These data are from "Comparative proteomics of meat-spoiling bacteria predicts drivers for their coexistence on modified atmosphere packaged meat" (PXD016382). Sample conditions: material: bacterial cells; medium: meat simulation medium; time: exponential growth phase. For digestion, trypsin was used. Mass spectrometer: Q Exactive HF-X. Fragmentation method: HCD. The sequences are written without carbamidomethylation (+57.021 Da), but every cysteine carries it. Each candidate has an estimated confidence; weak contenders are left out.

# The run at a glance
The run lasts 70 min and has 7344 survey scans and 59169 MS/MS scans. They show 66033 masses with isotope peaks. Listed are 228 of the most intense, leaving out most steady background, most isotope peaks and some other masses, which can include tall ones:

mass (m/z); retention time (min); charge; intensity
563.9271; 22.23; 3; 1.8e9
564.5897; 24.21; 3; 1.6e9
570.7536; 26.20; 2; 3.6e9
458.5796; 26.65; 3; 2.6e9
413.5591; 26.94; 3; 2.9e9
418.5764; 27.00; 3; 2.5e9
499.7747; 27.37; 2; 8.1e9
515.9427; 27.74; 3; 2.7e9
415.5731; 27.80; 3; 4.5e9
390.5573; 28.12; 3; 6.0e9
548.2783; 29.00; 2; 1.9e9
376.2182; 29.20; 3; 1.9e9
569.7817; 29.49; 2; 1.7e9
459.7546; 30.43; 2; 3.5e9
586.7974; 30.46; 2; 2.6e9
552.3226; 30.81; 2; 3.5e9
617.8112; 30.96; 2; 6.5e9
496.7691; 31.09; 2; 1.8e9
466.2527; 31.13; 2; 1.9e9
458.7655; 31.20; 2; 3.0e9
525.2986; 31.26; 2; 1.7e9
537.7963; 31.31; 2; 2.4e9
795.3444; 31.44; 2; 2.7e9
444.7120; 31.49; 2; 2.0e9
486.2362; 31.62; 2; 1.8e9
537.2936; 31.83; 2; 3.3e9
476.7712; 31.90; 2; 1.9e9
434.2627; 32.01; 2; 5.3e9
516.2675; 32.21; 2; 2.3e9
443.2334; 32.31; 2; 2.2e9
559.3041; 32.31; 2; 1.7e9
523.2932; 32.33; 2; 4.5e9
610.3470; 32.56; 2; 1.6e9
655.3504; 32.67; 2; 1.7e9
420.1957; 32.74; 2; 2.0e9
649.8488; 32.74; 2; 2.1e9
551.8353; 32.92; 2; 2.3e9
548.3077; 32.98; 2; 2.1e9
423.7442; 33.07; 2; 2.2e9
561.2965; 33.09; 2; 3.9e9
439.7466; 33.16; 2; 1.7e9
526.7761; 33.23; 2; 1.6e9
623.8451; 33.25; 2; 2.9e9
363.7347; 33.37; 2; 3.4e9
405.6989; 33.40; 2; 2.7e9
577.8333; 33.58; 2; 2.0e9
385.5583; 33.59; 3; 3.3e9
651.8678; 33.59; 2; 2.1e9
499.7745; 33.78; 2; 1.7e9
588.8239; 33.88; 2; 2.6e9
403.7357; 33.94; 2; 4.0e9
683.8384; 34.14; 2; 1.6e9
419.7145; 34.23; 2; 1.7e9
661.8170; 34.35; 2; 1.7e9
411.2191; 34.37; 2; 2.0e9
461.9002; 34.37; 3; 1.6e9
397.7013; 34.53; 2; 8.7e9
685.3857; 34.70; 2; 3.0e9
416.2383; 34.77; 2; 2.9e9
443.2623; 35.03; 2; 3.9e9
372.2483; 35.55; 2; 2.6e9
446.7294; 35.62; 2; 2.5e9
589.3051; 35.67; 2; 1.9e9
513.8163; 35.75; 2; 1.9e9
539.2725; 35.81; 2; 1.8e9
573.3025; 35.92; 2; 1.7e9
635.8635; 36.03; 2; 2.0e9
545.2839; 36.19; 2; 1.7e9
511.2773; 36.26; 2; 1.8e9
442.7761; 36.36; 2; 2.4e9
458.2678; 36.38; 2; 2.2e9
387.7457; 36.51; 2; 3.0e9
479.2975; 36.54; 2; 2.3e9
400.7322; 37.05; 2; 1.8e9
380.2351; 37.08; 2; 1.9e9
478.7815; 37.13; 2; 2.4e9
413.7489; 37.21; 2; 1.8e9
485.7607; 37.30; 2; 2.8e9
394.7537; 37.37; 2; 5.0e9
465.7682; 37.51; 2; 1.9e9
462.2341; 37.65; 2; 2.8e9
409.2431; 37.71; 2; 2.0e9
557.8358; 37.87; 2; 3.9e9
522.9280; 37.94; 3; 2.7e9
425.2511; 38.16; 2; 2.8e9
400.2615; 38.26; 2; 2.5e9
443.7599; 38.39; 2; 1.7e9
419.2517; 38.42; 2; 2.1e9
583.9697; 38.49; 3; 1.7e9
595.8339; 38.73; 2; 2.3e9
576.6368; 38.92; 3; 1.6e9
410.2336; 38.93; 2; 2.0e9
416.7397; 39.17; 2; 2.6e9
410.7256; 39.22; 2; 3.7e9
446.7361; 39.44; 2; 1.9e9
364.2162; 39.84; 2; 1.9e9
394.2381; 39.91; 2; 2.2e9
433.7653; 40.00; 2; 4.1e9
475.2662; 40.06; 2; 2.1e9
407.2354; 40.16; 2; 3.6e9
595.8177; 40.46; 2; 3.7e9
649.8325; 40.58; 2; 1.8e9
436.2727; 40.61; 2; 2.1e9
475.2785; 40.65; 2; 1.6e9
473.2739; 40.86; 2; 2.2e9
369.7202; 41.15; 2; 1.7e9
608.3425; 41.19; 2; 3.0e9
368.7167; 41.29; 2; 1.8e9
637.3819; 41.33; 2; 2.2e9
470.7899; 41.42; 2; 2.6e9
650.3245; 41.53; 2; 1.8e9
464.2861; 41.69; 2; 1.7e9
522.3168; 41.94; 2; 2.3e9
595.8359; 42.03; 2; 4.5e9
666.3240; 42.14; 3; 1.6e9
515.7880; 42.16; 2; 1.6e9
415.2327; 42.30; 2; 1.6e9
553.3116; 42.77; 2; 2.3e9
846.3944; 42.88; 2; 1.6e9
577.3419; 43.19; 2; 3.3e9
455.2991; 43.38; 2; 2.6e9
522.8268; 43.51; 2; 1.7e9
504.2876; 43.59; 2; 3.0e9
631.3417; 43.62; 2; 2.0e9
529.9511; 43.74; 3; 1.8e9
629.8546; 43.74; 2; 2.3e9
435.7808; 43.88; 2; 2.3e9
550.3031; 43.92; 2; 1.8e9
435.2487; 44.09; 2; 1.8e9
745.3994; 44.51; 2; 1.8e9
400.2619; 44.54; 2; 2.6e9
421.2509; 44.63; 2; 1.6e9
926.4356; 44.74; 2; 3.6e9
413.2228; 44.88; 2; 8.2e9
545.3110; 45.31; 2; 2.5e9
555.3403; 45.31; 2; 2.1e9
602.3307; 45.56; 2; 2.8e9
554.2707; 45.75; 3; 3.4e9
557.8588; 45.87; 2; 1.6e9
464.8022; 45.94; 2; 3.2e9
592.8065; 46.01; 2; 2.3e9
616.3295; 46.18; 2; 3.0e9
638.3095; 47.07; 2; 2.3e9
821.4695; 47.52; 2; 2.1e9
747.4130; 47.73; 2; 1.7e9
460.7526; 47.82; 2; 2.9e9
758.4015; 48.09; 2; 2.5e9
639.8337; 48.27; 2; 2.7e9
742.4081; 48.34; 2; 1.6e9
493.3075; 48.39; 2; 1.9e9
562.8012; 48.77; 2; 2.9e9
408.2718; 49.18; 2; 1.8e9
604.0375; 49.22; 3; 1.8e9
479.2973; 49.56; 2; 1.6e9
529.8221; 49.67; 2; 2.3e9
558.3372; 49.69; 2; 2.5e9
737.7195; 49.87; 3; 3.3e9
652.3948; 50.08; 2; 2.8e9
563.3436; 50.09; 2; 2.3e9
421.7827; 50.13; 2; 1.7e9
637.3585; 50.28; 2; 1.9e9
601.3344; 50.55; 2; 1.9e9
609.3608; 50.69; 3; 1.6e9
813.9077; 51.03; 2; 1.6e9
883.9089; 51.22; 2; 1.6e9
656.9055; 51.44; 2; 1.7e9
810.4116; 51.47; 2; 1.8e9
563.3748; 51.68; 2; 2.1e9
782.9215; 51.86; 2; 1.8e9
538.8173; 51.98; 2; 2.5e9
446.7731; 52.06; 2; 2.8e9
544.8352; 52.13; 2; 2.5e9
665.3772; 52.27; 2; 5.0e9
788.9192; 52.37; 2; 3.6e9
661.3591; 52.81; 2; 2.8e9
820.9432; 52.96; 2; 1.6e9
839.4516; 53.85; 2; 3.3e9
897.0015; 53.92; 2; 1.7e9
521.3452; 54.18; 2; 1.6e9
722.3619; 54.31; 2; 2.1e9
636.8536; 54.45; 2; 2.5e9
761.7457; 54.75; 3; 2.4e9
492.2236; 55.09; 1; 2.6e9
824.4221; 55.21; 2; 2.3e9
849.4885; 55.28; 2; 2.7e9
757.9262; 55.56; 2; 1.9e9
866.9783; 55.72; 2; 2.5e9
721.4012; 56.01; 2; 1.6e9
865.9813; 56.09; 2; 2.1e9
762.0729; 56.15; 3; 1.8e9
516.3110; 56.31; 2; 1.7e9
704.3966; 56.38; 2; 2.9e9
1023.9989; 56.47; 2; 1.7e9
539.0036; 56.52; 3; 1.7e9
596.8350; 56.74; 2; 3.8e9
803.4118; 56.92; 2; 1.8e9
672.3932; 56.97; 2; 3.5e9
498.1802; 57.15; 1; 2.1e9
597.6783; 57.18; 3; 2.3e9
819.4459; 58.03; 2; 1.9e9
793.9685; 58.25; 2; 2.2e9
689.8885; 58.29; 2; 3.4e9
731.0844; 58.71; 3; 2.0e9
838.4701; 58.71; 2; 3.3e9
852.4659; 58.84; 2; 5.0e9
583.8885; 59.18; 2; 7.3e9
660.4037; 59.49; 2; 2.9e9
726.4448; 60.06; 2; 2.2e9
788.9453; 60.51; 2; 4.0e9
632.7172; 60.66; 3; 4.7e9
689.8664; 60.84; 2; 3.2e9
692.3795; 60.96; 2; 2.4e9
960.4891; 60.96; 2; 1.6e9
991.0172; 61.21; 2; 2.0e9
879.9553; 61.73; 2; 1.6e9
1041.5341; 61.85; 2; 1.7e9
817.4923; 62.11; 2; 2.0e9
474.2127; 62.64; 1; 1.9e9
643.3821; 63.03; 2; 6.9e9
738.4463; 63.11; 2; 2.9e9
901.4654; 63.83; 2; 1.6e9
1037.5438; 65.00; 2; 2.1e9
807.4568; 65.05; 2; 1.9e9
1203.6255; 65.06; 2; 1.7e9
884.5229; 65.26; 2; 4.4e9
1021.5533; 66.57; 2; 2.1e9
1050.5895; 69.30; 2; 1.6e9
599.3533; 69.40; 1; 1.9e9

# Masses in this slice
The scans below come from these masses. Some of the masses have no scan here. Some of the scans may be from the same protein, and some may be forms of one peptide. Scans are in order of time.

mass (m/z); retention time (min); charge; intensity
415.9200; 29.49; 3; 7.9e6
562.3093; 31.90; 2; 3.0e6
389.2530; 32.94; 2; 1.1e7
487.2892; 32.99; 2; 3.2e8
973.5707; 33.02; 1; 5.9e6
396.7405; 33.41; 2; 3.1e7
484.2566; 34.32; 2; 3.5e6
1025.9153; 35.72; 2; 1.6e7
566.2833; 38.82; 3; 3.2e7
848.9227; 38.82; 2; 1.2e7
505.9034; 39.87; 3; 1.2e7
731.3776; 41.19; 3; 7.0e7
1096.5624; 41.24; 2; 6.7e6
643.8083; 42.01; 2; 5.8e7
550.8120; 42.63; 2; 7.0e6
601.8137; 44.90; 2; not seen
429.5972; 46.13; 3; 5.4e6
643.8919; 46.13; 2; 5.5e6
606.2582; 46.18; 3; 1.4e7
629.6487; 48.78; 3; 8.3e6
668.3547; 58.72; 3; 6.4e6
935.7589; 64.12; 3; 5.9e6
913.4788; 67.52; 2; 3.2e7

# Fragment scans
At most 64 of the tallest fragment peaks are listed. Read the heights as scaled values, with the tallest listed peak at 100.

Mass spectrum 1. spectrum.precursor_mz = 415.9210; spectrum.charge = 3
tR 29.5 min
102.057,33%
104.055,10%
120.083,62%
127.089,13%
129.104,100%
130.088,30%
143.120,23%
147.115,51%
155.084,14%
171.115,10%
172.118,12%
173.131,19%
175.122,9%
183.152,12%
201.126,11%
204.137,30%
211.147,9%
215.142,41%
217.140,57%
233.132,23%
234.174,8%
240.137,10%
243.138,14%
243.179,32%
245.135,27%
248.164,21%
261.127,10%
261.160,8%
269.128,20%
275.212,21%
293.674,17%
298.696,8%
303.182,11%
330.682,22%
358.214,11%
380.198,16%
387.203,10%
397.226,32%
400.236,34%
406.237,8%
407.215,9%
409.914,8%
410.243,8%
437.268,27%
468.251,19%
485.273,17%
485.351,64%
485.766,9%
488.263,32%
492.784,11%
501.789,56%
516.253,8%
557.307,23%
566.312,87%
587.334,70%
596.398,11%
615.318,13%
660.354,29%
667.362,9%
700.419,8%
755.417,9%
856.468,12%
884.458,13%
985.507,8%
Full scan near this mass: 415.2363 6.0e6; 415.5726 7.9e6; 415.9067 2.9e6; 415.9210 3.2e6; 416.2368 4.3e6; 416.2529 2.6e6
Labelled peaks:
147.115,y_1 +K
275.212,y_2 +K
485.351,y_4 +PI
243.179,y_4++
129.104,y_1-H2O
130.088,y_1-NH3
298.696,y_5-H2O++
240.137,b_2-NH3
468.251,b_4-NH3
615.318,b_5-NH3
358.214,a_3
409.914,prec-H2O+++
410.243,prec-NH3+++
102.057,imm. E
120.083,imm. F
Leading candidate: QKEVFEPIKK - 90%
Source protein: Cysteine--tRNA ligase (cysS, A0A1D2LV38)

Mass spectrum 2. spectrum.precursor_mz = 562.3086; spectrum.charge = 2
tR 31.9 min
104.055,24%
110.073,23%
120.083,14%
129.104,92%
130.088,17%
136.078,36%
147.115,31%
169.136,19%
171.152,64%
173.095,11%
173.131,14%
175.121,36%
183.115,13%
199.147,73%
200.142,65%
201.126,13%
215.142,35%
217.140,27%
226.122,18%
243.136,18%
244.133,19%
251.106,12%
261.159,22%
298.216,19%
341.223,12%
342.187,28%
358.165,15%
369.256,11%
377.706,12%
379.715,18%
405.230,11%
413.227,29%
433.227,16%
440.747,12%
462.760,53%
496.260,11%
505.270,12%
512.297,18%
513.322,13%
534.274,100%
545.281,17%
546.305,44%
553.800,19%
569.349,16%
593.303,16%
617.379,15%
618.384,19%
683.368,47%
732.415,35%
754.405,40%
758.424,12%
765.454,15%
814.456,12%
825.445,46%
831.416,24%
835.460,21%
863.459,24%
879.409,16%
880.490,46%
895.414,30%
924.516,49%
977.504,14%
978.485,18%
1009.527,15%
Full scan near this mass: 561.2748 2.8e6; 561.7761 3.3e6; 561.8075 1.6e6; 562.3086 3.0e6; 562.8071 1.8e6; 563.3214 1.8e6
Labelled peaks:
147.115,y_1 +K
261.159,y_2 +N
569.349,b_5
732.415,b_6 +Y
863.459,b_7 +M
977.504,b_8 +N
129.104,y_1-H2O
130.088,y_1-NH3
244.133,y_2-NH3
835.460,a_7
553.800,prec-NH3++
104.055,imm. M
136.078,imm. Y
Leading candidate: RLVEAYMNK - 90%
Source protein: Putative transcriptional regulator (BTBSAS_20008, A0A1D2KS64)

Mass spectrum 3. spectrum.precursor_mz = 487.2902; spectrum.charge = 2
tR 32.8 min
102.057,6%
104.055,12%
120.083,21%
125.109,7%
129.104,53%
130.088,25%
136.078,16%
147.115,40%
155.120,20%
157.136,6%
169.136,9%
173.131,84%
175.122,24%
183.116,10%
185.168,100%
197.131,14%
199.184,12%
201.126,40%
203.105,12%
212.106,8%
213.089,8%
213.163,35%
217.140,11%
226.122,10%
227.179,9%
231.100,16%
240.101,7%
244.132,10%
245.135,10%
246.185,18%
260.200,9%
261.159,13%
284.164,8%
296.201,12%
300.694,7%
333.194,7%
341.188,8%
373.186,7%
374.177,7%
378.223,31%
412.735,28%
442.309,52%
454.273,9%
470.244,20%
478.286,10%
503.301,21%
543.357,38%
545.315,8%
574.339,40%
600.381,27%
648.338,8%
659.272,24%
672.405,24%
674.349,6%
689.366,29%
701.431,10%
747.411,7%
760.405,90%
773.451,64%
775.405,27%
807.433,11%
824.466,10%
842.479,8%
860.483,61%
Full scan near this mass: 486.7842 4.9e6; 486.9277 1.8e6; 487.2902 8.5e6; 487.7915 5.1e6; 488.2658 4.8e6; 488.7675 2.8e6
Labelled peaks:
147.115,y_1 +K
246.185,y_2 +V
442.309,y_4 +PV
543.357,y_5 +T
672.405,y_6 +E
773.451,y_7 +T
860.483,y_8 +S
201.126,b_2 +LS
129.104,y_1-H2O
130.088,y_1-NH3
378.223,y_7-H2O++
842.479,y_8-H2O
183.116,b_2-H2O
284.164,b_3-H2O
173.131,a_2
478.286,prec-H2O++
296.201,int. PVV
102.057,imm. E
Leading candidate: LSTETPVVK - 99%
Source protein: Cell division protein (gpsB, A0A1D2KLB5)

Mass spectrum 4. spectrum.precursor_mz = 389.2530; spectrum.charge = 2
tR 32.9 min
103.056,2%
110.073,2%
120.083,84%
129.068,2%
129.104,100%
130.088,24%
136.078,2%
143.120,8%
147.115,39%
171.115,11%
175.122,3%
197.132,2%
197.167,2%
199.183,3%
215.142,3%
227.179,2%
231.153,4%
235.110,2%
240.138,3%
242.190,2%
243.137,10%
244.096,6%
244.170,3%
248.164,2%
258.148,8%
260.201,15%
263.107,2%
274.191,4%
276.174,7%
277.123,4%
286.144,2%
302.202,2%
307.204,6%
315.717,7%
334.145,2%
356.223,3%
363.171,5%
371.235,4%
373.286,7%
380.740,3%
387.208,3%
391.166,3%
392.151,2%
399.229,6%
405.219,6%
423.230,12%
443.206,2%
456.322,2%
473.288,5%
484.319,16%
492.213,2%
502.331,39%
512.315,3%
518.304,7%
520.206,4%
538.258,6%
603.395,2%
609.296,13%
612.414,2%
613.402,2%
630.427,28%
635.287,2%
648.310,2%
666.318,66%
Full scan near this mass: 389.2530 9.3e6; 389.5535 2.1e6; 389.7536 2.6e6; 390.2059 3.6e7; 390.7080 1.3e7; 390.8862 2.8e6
Labelled peaks:
147.115,y_1 +K
260.201,y_2 +L
373.286,y_3 +L
258.148,b_3 +LSG
405.219,b_4 +F
518.304,b_5 +L
129.104,y_1-H2O
130.088,y_1-NH3
242.190,y_2-H2O
240.138,b_3-H2O
387.208,b_4-H2O
380.740,prec-NH3++
120.083,imm. F
Leading candidate: LSGFLLK - 45%
Source protein: Acyltransferase (KII88_09665, A0AB35G1L5, Leuconostoc gelidum), if the peptide is right
Apparently also in the isolation window: LGADFEK, charge 2, m/z 390.21; its peaks: b_2 171.115, y_3 423.230, y_4 538.258, y_5 609.296, y_6 666.318

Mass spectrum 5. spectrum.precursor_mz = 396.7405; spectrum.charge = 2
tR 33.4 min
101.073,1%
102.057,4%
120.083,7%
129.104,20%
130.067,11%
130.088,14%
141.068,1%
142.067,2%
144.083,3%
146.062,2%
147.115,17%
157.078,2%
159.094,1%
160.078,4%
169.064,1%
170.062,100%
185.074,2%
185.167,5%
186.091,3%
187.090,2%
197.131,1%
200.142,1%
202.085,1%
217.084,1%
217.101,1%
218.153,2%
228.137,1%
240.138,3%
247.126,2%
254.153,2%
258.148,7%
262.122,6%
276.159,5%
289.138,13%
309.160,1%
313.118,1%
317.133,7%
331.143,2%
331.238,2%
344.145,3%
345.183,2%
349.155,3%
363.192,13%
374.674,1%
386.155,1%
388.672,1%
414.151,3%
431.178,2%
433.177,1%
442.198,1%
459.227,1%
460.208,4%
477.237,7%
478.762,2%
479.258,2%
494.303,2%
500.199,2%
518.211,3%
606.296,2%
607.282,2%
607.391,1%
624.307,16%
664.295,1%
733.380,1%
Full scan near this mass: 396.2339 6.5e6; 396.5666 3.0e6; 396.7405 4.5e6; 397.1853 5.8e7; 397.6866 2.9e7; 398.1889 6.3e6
Labelled peaks:
147.115,y_1 +K
218.153,y_2 +A
331.238,y_3 +I
494.303,y_4 +Y
607.391,y_5 +I
186.091,b_2 +AN
129.104,y_1-H2O
130.088,y_1-NH3
200.142,y_2-H2O
169.064,b_2-NH3
Leading candidate: ANIYIAK - 90%
Source protein: Cysteine--tRNA ligase (cysS, A0A1D2LV38)

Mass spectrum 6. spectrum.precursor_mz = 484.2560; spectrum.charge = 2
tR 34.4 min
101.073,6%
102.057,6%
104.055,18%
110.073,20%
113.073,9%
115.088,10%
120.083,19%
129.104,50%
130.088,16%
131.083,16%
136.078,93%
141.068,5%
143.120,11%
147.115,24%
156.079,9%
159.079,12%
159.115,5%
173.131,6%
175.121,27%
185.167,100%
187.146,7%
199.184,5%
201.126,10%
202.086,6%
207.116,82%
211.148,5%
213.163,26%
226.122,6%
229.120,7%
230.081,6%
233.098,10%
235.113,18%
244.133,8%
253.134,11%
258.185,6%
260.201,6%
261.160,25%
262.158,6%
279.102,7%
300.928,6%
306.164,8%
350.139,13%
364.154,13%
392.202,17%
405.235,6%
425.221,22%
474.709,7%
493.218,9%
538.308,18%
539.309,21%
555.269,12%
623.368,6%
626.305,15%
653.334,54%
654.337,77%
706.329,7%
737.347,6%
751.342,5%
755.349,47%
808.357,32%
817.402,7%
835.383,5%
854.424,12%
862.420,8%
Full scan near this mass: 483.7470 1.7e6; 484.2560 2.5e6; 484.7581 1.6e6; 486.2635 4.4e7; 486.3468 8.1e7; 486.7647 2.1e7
Labelled peaks:
147.115,y_1 +K
261.160,y_2 +N
392.202,y_3 +M
555.269,y_4 +Y
626.305,y_5 +A
755.349,y_6 +E
854.424,y_7 +V
213.163,b_2 +LV
129.104,y_1-H2O
130.088,y_1-NH3
244.133,y_2-NH3
185.167,a_2
364.154,int. EAY
102.057,imm. E
104.055,imm. M
136.078,imm. Y
Leading candidate: LVEAYMNK - 99%
Source protein: Putative transcriptional regulator (BTBSAS_20008, A0A1D2KS64)

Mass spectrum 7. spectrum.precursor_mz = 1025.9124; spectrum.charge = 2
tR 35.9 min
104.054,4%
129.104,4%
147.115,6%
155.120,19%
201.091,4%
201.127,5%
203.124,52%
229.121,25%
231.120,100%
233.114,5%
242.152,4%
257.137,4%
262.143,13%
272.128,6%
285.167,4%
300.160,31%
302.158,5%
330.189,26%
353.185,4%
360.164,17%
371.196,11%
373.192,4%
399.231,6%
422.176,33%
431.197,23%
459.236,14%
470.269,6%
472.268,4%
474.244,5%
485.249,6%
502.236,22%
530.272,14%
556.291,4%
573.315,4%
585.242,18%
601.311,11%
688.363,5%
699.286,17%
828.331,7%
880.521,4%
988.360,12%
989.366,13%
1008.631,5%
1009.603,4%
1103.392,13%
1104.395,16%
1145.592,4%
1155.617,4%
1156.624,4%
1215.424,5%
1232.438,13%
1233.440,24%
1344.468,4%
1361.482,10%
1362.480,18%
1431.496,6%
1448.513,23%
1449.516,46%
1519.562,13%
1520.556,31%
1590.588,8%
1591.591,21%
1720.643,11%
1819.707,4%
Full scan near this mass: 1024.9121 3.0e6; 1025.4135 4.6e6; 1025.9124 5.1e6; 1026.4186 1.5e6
Labelled peaks: none made
Leading candidate: no confident match

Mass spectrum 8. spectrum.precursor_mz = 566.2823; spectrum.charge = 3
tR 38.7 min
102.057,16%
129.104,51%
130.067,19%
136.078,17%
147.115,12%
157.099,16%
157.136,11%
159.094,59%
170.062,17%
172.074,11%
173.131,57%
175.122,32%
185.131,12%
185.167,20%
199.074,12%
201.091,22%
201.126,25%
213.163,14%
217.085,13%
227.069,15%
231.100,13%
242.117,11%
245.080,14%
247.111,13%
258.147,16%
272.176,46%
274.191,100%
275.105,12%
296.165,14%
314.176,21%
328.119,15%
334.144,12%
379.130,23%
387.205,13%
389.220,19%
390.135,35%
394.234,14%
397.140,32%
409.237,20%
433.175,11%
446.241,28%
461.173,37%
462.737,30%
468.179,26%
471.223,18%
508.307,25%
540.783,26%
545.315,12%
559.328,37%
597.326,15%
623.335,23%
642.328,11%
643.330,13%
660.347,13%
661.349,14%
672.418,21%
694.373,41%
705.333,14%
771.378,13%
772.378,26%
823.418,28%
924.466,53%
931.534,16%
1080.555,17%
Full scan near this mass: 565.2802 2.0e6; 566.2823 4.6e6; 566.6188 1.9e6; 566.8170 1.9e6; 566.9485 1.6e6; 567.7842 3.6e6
Labelled peaks:
175.122,y_1 +R
272.176,y_2 +P
409.237,y_3 +H
508.307,y_4 +V
623.335,y_5 +D
694.373,y_6 +A
823.418,y_7 +E
924.466,y_8 +T
462.737,y_8++
1080.555,y_10 +GV
540.783,y_10++
597.326,y_11++ +L
245.080,b_2 +ED
227.069,b_2-H2O
328.119,b_3-H2O
102.057,a_1
217.085,a_2
258.147,int. GVT
Leading candidate: EDTSALGVTEADVHPR - 99%
Source protein: Cysteine--tRNA ligase (cysS, A0A1D2LV38)

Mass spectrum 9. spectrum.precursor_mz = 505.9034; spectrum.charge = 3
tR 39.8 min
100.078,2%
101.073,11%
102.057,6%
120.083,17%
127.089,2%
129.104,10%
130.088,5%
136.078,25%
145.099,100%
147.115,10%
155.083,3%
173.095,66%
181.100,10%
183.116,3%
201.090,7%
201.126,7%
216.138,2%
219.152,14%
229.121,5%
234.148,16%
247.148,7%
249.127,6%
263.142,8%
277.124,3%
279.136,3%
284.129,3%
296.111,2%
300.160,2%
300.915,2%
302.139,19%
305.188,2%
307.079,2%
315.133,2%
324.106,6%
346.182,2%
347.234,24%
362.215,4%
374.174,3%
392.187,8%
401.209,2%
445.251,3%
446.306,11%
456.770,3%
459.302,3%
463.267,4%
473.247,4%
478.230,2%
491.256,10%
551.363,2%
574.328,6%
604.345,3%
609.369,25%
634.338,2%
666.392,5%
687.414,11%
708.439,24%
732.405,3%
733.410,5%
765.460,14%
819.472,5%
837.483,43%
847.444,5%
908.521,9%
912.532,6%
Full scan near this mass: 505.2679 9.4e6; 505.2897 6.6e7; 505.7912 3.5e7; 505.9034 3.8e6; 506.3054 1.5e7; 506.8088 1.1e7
Labelled peaks: none made
Leading candidate: unassigned

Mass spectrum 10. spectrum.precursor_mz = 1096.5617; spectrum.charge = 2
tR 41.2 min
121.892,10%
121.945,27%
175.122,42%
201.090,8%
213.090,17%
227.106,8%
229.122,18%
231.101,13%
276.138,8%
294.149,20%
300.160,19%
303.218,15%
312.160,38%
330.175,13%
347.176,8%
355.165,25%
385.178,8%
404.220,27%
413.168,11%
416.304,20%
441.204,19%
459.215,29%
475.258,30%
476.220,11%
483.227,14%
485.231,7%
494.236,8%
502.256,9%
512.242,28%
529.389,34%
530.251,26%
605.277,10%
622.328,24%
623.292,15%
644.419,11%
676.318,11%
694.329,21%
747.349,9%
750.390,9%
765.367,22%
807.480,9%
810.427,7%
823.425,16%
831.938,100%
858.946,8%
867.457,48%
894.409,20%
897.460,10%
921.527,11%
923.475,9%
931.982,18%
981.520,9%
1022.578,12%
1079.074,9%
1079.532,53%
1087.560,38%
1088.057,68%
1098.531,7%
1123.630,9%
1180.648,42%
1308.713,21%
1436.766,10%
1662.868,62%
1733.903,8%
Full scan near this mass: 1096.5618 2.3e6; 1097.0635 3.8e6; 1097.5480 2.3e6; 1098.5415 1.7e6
Labelled peaks:
175.122,y_1 +R
303.218,y_2 +K
416.304,y_3 +L
529.389,y_4 +I
644.419,y_5 +D
807.480,y_6 +Y
921.527,y_7 +N
1022.578,y_8 +T
1123.630,y_9 +T
1180.648,y_10 +G
1308.713,y_11 +Q
1436.766,y_12 +Q
1662.868,y_14 +PE
831.938,y_14++
1733.903,y_15 +A
867.457,y_15++
931.982,y_16++ +E
981.520,y_17++ +V
231.101,b_2 +ET
330.175,b_3 +V
459.215,b_4 +E
530.251,b_5 +A
823.425,y_14-NH3++
858.946,y_15-NH3++
213.090,b_2-H2O
312.160,b_3-H2O
441.204,b_4-H2O
512.242,b_5-H2O
502.256,a_5
1087.560,prec-H2O++
201.090,int. EA
227.106,int. PE
229.122,int. VE
300.160,int. VEA
355.165,int. PEQ
483.227,int. PEQQ
1088.057,prec-H2O++ M+1
Leading candidate: ETVEAPEQQGTTNYDILKR - 99%
Source protein: Cell division protein (gpsB, A0A1D2KLB5)

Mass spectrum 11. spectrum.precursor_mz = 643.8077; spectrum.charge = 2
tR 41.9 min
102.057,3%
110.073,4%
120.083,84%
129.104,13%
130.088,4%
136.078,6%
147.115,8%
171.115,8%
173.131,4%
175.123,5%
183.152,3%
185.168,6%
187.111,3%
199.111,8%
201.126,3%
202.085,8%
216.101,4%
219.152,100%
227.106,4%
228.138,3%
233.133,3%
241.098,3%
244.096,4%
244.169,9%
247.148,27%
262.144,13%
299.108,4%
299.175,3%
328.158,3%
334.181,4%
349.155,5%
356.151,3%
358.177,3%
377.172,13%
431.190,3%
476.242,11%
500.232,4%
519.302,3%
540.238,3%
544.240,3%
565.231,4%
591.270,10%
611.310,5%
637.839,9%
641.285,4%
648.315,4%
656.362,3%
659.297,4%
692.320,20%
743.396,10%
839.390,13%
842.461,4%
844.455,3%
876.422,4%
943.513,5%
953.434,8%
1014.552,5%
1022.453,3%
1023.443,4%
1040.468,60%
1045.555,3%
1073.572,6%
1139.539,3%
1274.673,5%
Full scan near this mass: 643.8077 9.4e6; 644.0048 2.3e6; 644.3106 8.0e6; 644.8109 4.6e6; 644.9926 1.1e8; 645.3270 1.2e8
Labelled peaks:
147.115,y_1 +K
262.144,y_2 +D
377.172,y_3 +D
476.242,y_4 +V
591.270,y_5 +D
692.320,y_6 +T
839.390,y_7 +F
953.434,y_8 +N
1040.468,y_9 +S
1139.539,y_10 +V
247.148,b_2 +FV
334.181,b_3 +S
129.104,y_1-H2O
130.088,y_1-NH3
1022.453,y_9-H2O
1023.443,y_9-NH3
219.152,a_2
187.111,int. VS
202.085,int. SN
349.155,int. SNF
120.083,imm. F
Leading candidate: FVSNFTDVDDK - 99%
Source protein: Cysteine--tRNA ligase (cysS, A0A1D2LV38)

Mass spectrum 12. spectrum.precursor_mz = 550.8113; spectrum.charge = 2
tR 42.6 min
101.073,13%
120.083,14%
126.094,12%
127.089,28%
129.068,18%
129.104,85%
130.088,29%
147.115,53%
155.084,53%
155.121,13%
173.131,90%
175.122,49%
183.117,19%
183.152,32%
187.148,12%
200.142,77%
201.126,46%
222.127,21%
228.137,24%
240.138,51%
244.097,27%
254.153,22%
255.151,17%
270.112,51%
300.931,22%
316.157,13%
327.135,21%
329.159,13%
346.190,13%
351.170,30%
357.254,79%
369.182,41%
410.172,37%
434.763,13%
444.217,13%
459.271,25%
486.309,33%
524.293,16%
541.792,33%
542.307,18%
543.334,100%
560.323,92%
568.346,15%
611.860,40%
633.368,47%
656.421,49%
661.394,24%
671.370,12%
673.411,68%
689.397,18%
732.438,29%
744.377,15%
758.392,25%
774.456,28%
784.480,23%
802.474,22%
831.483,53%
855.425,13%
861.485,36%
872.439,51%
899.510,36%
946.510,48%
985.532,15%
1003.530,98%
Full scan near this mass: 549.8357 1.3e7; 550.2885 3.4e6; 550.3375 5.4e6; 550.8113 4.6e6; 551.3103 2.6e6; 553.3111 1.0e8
Labelled peaks:
147.115,y_1 +K
357.254,y_3 +PI
633.368,y_5 +FE
732.438,y_6 +V
861.485,y_7 +E
240.138,b_2 +[Gln->pyro-Glu]-QK
369.182,b_3 +E
129.104,y_1-H2O
130.088,y_1-NH3
222.127,b_2-H2O
351.170,b_3-H2O
101.073,imm. Q
120.083,imm. F
Leading candidate: [Gln->pyro-Glu]-QKEVFEPIK - 99%
Source protein: Cysteine--tRNA ligase (cysS, A0A1D2LV38)

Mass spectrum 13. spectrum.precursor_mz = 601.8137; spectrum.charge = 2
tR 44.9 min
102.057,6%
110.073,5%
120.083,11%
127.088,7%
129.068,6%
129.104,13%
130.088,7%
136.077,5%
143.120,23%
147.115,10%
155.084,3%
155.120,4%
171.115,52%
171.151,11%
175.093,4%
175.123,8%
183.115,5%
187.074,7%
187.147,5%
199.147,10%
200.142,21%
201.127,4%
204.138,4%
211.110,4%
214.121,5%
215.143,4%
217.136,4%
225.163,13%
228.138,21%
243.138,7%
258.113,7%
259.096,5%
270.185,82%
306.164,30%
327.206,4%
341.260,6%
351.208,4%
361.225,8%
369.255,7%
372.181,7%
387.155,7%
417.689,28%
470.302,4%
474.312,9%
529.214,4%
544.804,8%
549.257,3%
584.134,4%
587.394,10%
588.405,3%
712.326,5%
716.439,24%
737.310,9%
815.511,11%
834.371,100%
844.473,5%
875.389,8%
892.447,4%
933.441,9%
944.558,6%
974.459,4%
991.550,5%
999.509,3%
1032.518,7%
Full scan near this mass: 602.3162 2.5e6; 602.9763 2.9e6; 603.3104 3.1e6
Labelled peaks:
175.123,y_1 +R
306.164,y_2 +M
549.257,y_5 +GAD
737.310,y_7 +GM
834.371,y_8 +P
417.689,y_8++
933.441,y_9 +V
1032.518,y_10 +V
171.115,b_2 +AV
270.185,b_3 +V
369.255,b_4 +V
143.120,a_2
341.260,a_4
127.088,int. PG-CO
129.068,int. GA
155.084,int. PG
171.151,int. VV-CO
187.074,int. AD
199.147,int. VV
529.214,int. PGMGAD
Leading candidate: AVVVPGMGADMR - 90%
Source protein: Putative transcriptional regulator (BTBSAS_20008, A0A1D2KS64)

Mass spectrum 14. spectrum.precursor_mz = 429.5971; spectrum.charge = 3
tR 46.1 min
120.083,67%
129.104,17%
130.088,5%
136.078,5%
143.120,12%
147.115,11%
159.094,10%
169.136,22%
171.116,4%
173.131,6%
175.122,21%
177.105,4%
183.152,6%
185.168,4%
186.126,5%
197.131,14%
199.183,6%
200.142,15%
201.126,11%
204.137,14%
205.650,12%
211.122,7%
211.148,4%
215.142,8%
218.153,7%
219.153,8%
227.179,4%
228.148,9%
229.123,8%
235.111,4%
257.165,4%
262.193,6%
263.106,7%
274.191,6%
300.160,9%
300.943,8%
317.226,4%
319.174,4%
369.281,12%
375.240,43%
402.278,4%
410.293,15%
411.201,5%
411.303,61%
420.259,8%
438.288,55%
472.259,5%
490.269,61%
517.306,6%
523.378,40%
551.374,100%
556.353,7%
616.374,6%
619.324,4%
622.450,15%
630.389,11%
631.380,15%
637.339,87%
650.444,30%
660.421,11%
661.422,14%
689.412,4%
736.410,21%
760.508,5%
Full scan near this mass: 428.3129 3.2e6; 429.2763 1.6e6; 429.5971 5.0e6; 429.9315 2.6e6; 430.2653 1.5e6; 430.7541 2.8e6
Labelled peaks:
175.122,y_1 +R
274.191,y_2 +V
375.240,y_3 +T
490.269,y_4 +D
637.339,y_5 +F
319.174,y_5++
736.410,y_6 +V
228.148,b_2 +AR
438.288,b_4 +PI
551.374,b_5 +I
650.444,b_6 +V
257.165,y_2-NH3
472.259,y_4-H2O
619.324,y_5-H2O
211.122,b_2-NH3
410.293,a_4
523.378,a_5
622.450,a_6
173.131,int. TV-CO
183.152,int. PI-CO
199.183,int. II-CO
201.126,int. TV
211.148,int. PI
227.179,int. II
235.111,int. FD-CO
263.106,int. FD
120.083,imm. F
Leading candidate: ARPIIVFDTVR - 99%
Source protein: Cysteine--tRNA ligase (cysS, A0A1D2LV38)

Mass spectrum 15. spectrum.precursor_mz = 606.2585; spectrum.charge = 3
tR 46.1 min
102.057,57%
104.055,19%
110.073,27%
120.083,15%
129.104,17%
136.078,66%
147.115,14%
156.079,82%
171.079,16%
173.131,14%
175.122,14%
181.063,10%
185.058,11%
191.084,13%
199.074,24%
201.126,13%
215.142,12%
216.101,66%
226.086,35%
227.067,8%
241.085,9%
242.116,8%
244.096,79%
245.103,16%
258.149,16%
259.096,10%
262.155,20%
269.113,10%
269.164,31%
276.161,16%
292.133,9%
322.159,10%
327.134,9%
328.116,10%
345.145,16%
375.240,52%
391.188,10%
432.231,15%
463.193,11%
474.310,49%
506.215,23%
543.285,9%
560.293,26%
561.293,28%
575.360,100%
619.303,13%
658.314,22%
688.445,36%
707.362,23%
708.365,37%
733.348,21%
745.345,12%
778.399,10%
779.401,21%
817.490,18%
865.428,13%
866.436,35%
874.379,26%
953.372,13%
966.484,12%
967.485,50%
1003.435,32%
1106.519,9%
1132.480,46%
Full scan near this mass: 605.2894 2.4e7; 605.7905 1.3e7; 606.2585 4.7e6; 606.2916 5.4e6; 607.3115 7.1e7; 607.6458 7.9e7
Labelled peaks:
147.115,y_1 +K
276.161,y_2 +E
391.188,y_3 +D
506.215,y_4 +D
619.303,y_5 +I
733.348,y_6 +N
953.372,b_7
129.104,y_1-H2O
258.149,y_2-H2O
322.159,a_2
102.057,imm. E
104.055,imm. M
110.073,imm. H
136.078,imm. Y
Leading candidate: YWMHN[Deamidated]GYMNIDDEK - 80%
Source protein: Cysteine--tRNA ligase (cysS, A0A1D2LV38), if the peptide is right

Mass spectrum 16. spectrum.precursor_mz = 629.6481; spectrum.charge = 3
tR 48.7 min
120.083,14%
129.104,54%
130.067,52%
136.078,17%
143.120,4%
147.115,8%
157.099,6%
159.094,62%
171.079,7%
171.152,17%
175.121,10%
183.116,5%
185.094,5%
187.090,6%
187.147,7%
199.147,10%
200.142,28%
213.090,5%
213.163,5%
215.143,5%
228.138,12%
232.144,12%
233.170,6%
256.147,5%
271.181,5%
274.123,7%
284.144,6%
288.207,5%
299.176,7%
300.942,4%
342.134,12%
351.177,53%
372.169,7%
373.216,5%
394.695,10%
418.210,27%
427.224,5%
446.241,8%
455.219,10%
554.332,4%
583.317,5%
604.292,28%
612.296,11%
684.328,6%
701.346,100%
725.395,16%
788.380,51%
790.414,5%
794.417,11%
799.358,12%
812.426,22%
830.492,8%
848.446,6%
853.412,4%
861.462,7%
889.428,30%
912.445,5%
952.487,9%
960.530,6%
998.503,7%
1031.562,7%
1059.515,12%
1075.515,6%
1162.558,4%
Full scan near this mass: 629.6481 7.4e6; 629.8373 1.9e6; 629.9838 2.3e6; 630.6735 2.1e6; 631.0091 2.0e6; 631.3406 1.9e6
Labelled peaks:
175.121,y_1 +R
232.144,y_2 +G
418.210,y_4 +GE
604.292,y_5 +W
701.346,y_6 +P
351.177,y_6++
788.380,y_7 +S
394.695,y_7++
889.428,y_8 +T
1075.515,y_9 +W
271.181,b_3 +AAK
725.395,b_7
812.426,b_8 +S
998.503,b_9 +W
794.417,b_8-H2O
157.099,int. SP-CO
185.094,int. SP
200.142,int. AK
213.090,int. PD
256.147,int. PW-CO
274.123,int. SW
284.144,int. PW
342.134,int. PDE
455.219,int. PDEI
159.094,imm. W
Leading candidate: AAKPDEISWTSPWGEGR - 98%
Source protein: Cysteine--tRNA ligase (cysS, A0A1D2LV38)

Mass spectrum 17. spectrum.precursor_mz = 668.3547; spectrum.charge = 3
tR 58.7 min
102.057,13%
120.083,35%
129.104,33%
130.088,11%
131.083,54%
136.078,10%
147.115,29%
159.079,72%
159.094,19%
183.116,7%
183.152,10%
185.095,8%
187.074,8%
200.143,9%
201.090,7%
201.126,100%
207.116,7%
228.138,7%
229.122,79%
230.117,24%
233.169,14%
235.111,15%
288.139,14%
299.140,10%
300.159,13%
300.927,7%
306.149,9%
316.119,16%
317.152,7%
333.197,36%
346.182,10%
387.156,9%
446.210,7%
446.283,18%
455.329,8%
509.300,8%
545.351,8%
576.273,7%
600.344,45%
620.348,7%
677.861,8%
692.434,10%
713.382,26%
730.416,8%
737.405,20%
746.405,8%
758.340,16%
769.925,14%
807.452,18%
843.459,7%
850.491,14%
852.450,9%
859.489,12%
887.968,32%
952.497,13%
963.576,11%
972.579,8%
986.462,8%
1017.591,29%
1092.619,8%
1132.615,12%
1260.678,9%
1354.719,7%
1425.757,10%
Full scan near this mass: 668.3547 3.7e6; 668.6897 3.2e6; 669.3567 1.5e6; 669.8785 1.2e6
Labelled peaks:
147.115,y_1 +K
333.197,y_2 +W
446.283,y_3 +L
545.351,y_4 +V
807.452,y_6 +DF
1017.591,y_8 +PL
509.300,y_8++
1132.615,y_9 +D
1260.678,y_10 +Q
730.416,y_12++ +AK
852.450,y_14++ +DE
887.968,y_15++ +A
952.497,y_16++ +E
229.122,b_2 +VE
300.159,b_3 +A
986.462,b_9
129.104,y_1-H2O
130.088,y_1-NH3
201.126,a_2
159.079,int. AD-CO
187.074,int. AD
200.143,int. AK
201.090,int. EA
316.119,int. EAD
387.156,int. ADEA
102.057,imm. E
120.083,imm. F
159.094,imm. W
Leading candidate: VEADEAKQDPLDFVLWK - 99%
Source protein: Cysteine--tRNA ligase (cysS, A0A1D2LV38)

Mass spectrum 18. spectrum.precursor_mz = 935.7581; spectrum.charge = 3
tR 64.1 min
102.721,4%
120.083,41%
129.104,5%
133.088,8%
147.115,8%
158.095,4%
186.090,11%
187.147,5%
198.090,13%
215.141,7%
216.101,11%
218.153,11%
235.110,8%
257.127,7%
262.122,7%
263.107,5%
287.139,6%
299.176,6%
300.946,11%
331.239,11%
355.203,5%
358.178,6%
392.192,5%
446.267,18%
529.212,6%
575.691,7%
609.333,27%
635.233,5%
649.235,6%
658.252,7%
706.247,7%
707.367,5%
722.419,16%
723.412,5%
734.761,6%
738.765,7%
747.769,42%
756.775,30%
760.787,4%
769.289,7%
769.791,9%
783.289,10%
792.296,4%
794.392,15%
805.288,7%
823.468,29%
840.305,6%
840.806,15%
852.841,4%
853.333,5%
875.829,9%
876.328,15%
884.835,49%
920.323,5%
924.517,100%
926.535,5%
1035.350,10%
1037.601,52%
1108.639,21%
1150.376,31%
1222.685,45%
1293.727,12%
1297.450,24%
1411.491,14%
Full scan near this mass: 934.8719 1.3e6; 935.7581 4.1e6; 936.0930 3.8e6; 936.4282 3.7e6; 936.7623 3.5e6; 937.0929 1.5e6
Labelled peaks:
147.115,y_1 +K
218.153,y_2 +A
331.239,y_3 +L
446.267,y_4 +D
609.333,y_5 +Y
722.419,y_6 +L
823.468,y_7 +T
924.517,y_8 +T
1037.601,y_9 +I
1108.639,y_10 +A
1222.685,y_11 +N
1293.727,y_12 +A
263.107,b_2 +DF
529.212,b_4 +EH
658.252,b_5 +E
805.288,b_6 +M[Oxidation]
920.323,b_7 +D
1035.350,b_8 +D
1150.376,b_9 +D
575.691,b_9++
1297.450,b_10 +F
1411.491,b_11 +N
706.247,b_11++
756.775,b_12++ +T
792.296,b_13++ +A
884.835,b_15++ +NA
129.104,y_1-H2O
747.769,b_12-H2O++
783.289,b_13-H2O++
840.305,b_14-H2O++
840.806,b_14-NH3++
875.829,b_15-H2O++
876.328,b_15-NH3++
235.110,a_2
158.095,int. AN-CO
186.090,int. AN
187.147,int. IT-CO
198.090,int. NT-H2O
215.141,int. IT
216.101,int. NT
257.127,int. ANA
262.122,int. FN
287.139,int. NTA
299.176,int. NAI
358.178,int. TANA
120.083,imm. F
Leading candidate: DFEHEM[Oxidation]DDDFNTANAITTLYDLAK - 99%
Source protein: Cysteine--tRNA ligase (cysS, A0A1D2LV38)

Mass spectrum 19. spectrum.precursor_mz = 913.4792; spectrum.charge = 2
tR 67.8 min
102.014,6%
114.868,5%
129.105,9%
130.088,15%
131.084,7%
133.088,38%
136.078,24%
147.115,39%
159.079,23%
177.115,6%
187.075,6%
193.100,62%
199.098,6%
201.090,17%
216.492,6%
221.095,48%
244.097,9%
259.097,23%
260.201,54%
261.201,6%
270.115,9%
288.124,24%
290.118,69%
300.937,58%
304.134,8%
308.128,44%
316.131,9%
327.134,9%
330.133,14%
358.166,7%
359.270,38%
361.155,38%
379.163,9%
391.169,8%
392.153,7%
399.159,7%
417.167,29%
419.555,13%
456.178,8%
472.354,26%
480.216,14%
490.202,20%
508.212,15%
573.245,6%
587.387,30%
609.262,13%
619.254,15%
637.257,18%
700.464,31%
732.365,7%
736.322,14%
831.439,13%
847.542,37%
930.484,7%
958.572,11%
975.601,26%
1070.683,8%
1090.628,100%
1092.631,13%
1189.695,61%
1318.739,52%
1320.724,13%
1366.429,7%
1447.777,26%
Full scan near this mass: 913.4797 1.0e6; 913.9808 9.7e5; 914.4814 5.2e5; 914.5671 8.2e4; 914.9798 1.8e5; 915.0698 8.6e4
Labelled peaks:
147.115,y_1 +K
260.201,y_2 +I
359.270,y_3 +V
472.354,y_4 +L
587.387,y_5 +D
700.464,y_6 +L
847.542,y_7 +F
975.601,y_8 +Q
1090.628,y_9 +D
1189.695,y_10 +V
1318.739,y_11 +E
1447.777,y_12 +E
221.095,b_2 +GY
308.128,b_3 +S
379.163,b_4 +A
508.212,b_5 +E
637.257,b_6 +E
736.322,b_7 +V
129.105,y_1-H2O
130.088,y_1-NH3
958.572,y_8-NH3
290.118,b_3-H2O
361.155,b_4-H2O
490.202,b_5-H2O
619.254,b_6-H2O
193.100,a_2
480.216,a_5
609.262,a_6
131.084,int. SA-CO
159.079,int. SA
201.090,int. AE
244.097,int. DQ
259.097,int. EE
288.124,int. SAE
330.133,int. AEE
358.166,int. EEV
391.169,int. DQF
417.167,int. SAEE
136.078,imm. Y
Leading candidate: GYSAEEVDQFLDLVIK - 99%
Source protein: Cell division protein (gpsB, A0A1D2KLB5)

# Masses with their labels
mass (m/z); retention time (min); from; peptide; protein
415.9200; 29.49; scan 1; QKEVFEPIKK; cysS
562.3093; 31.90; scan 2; RLVEAYMNK; Putative transcriptional regulator (A0A1D2KS64)
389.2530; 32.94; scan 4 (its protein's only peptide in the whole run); LSGFLLK (only a guess); Acyltransferase (A0AB35G1L5), if the peptide is right (rests on one peptide)
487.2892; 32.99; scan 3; LSTETPVVK; gpsB
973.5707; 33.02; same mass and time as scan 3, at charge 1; LSTETPVVK; gpsB
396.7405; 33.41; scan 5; ANIYIAK; cysS
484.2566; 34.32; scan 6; LVEAYMNK; Putative transcriptional regulator (A0A1D2KS64)
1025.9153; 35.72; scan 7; unlabelled; -
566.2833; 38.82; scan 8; EDTSALGVTEADVHPR; cysS
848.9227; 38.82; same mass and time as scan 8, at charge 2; EDTSALGVTEADVHPR; cysS
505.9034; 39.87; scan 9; unlabelled; -
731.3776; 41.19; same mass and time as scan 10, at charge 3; ETVEAPEQQGTTNYDILKR; gpsB
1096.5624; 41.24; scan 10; ETVEAPEQQGTTNYDILKR; gpsB
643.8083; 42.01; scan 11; FVSNFTDVDDK; cysS
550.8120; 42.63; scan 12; [Gln->pyro-Glu]-QKEVFEPIK; cysS
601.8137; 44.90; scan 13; AVVVPGMGADMR; Putative transcriptional regulator (A0A1D2KS64)
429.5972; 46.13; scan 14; ARPIIVFDTVR; cysS
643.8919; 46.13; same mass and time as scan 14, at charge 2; ARPIIVFDTVR; cysS
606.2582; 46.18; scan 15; YWMHN[Deamidated]GYMNIDDEK (uncertain); cysS, if the peptide is right
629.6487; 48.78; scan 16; AAKPDEISWTSPWGEGR; cysS
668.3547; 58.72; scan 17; VEADEAKQDPLDFVLWK; cysS
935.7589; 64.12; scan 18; DFEHEM[Oxidation]DDDFNTANAITTLYDLAK; cysS
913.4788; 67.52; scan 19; GYSAEEVDQFLDLVIK; gpsB

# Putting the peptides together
- Scans 1, 5, 8, 11, 12, 14, 16, 17 and 18: 9 peptides of Cysteine--tRNA ligase (cysS, A0A1D2LV38). These scans cover residues 12-21, 42-52, 64-74, 99-114, 169-202, 354-377 and 379-385 of its 472 residues. Scan 15 may belong here too.
- Scans 2, 6 and 13: 3 peptides of Putative transcriptional regulator (BTBSAS_20008, A0A1D2KS64). These scans cover residues 27-38 and 107-115 of its 116 residues.
- Scans 3, 10 and 19: 3 peptides of Cell division protein (gpsB, A0A1D2KLB5). These scans cover residues 24-39 and 62-89 of its 104 residues.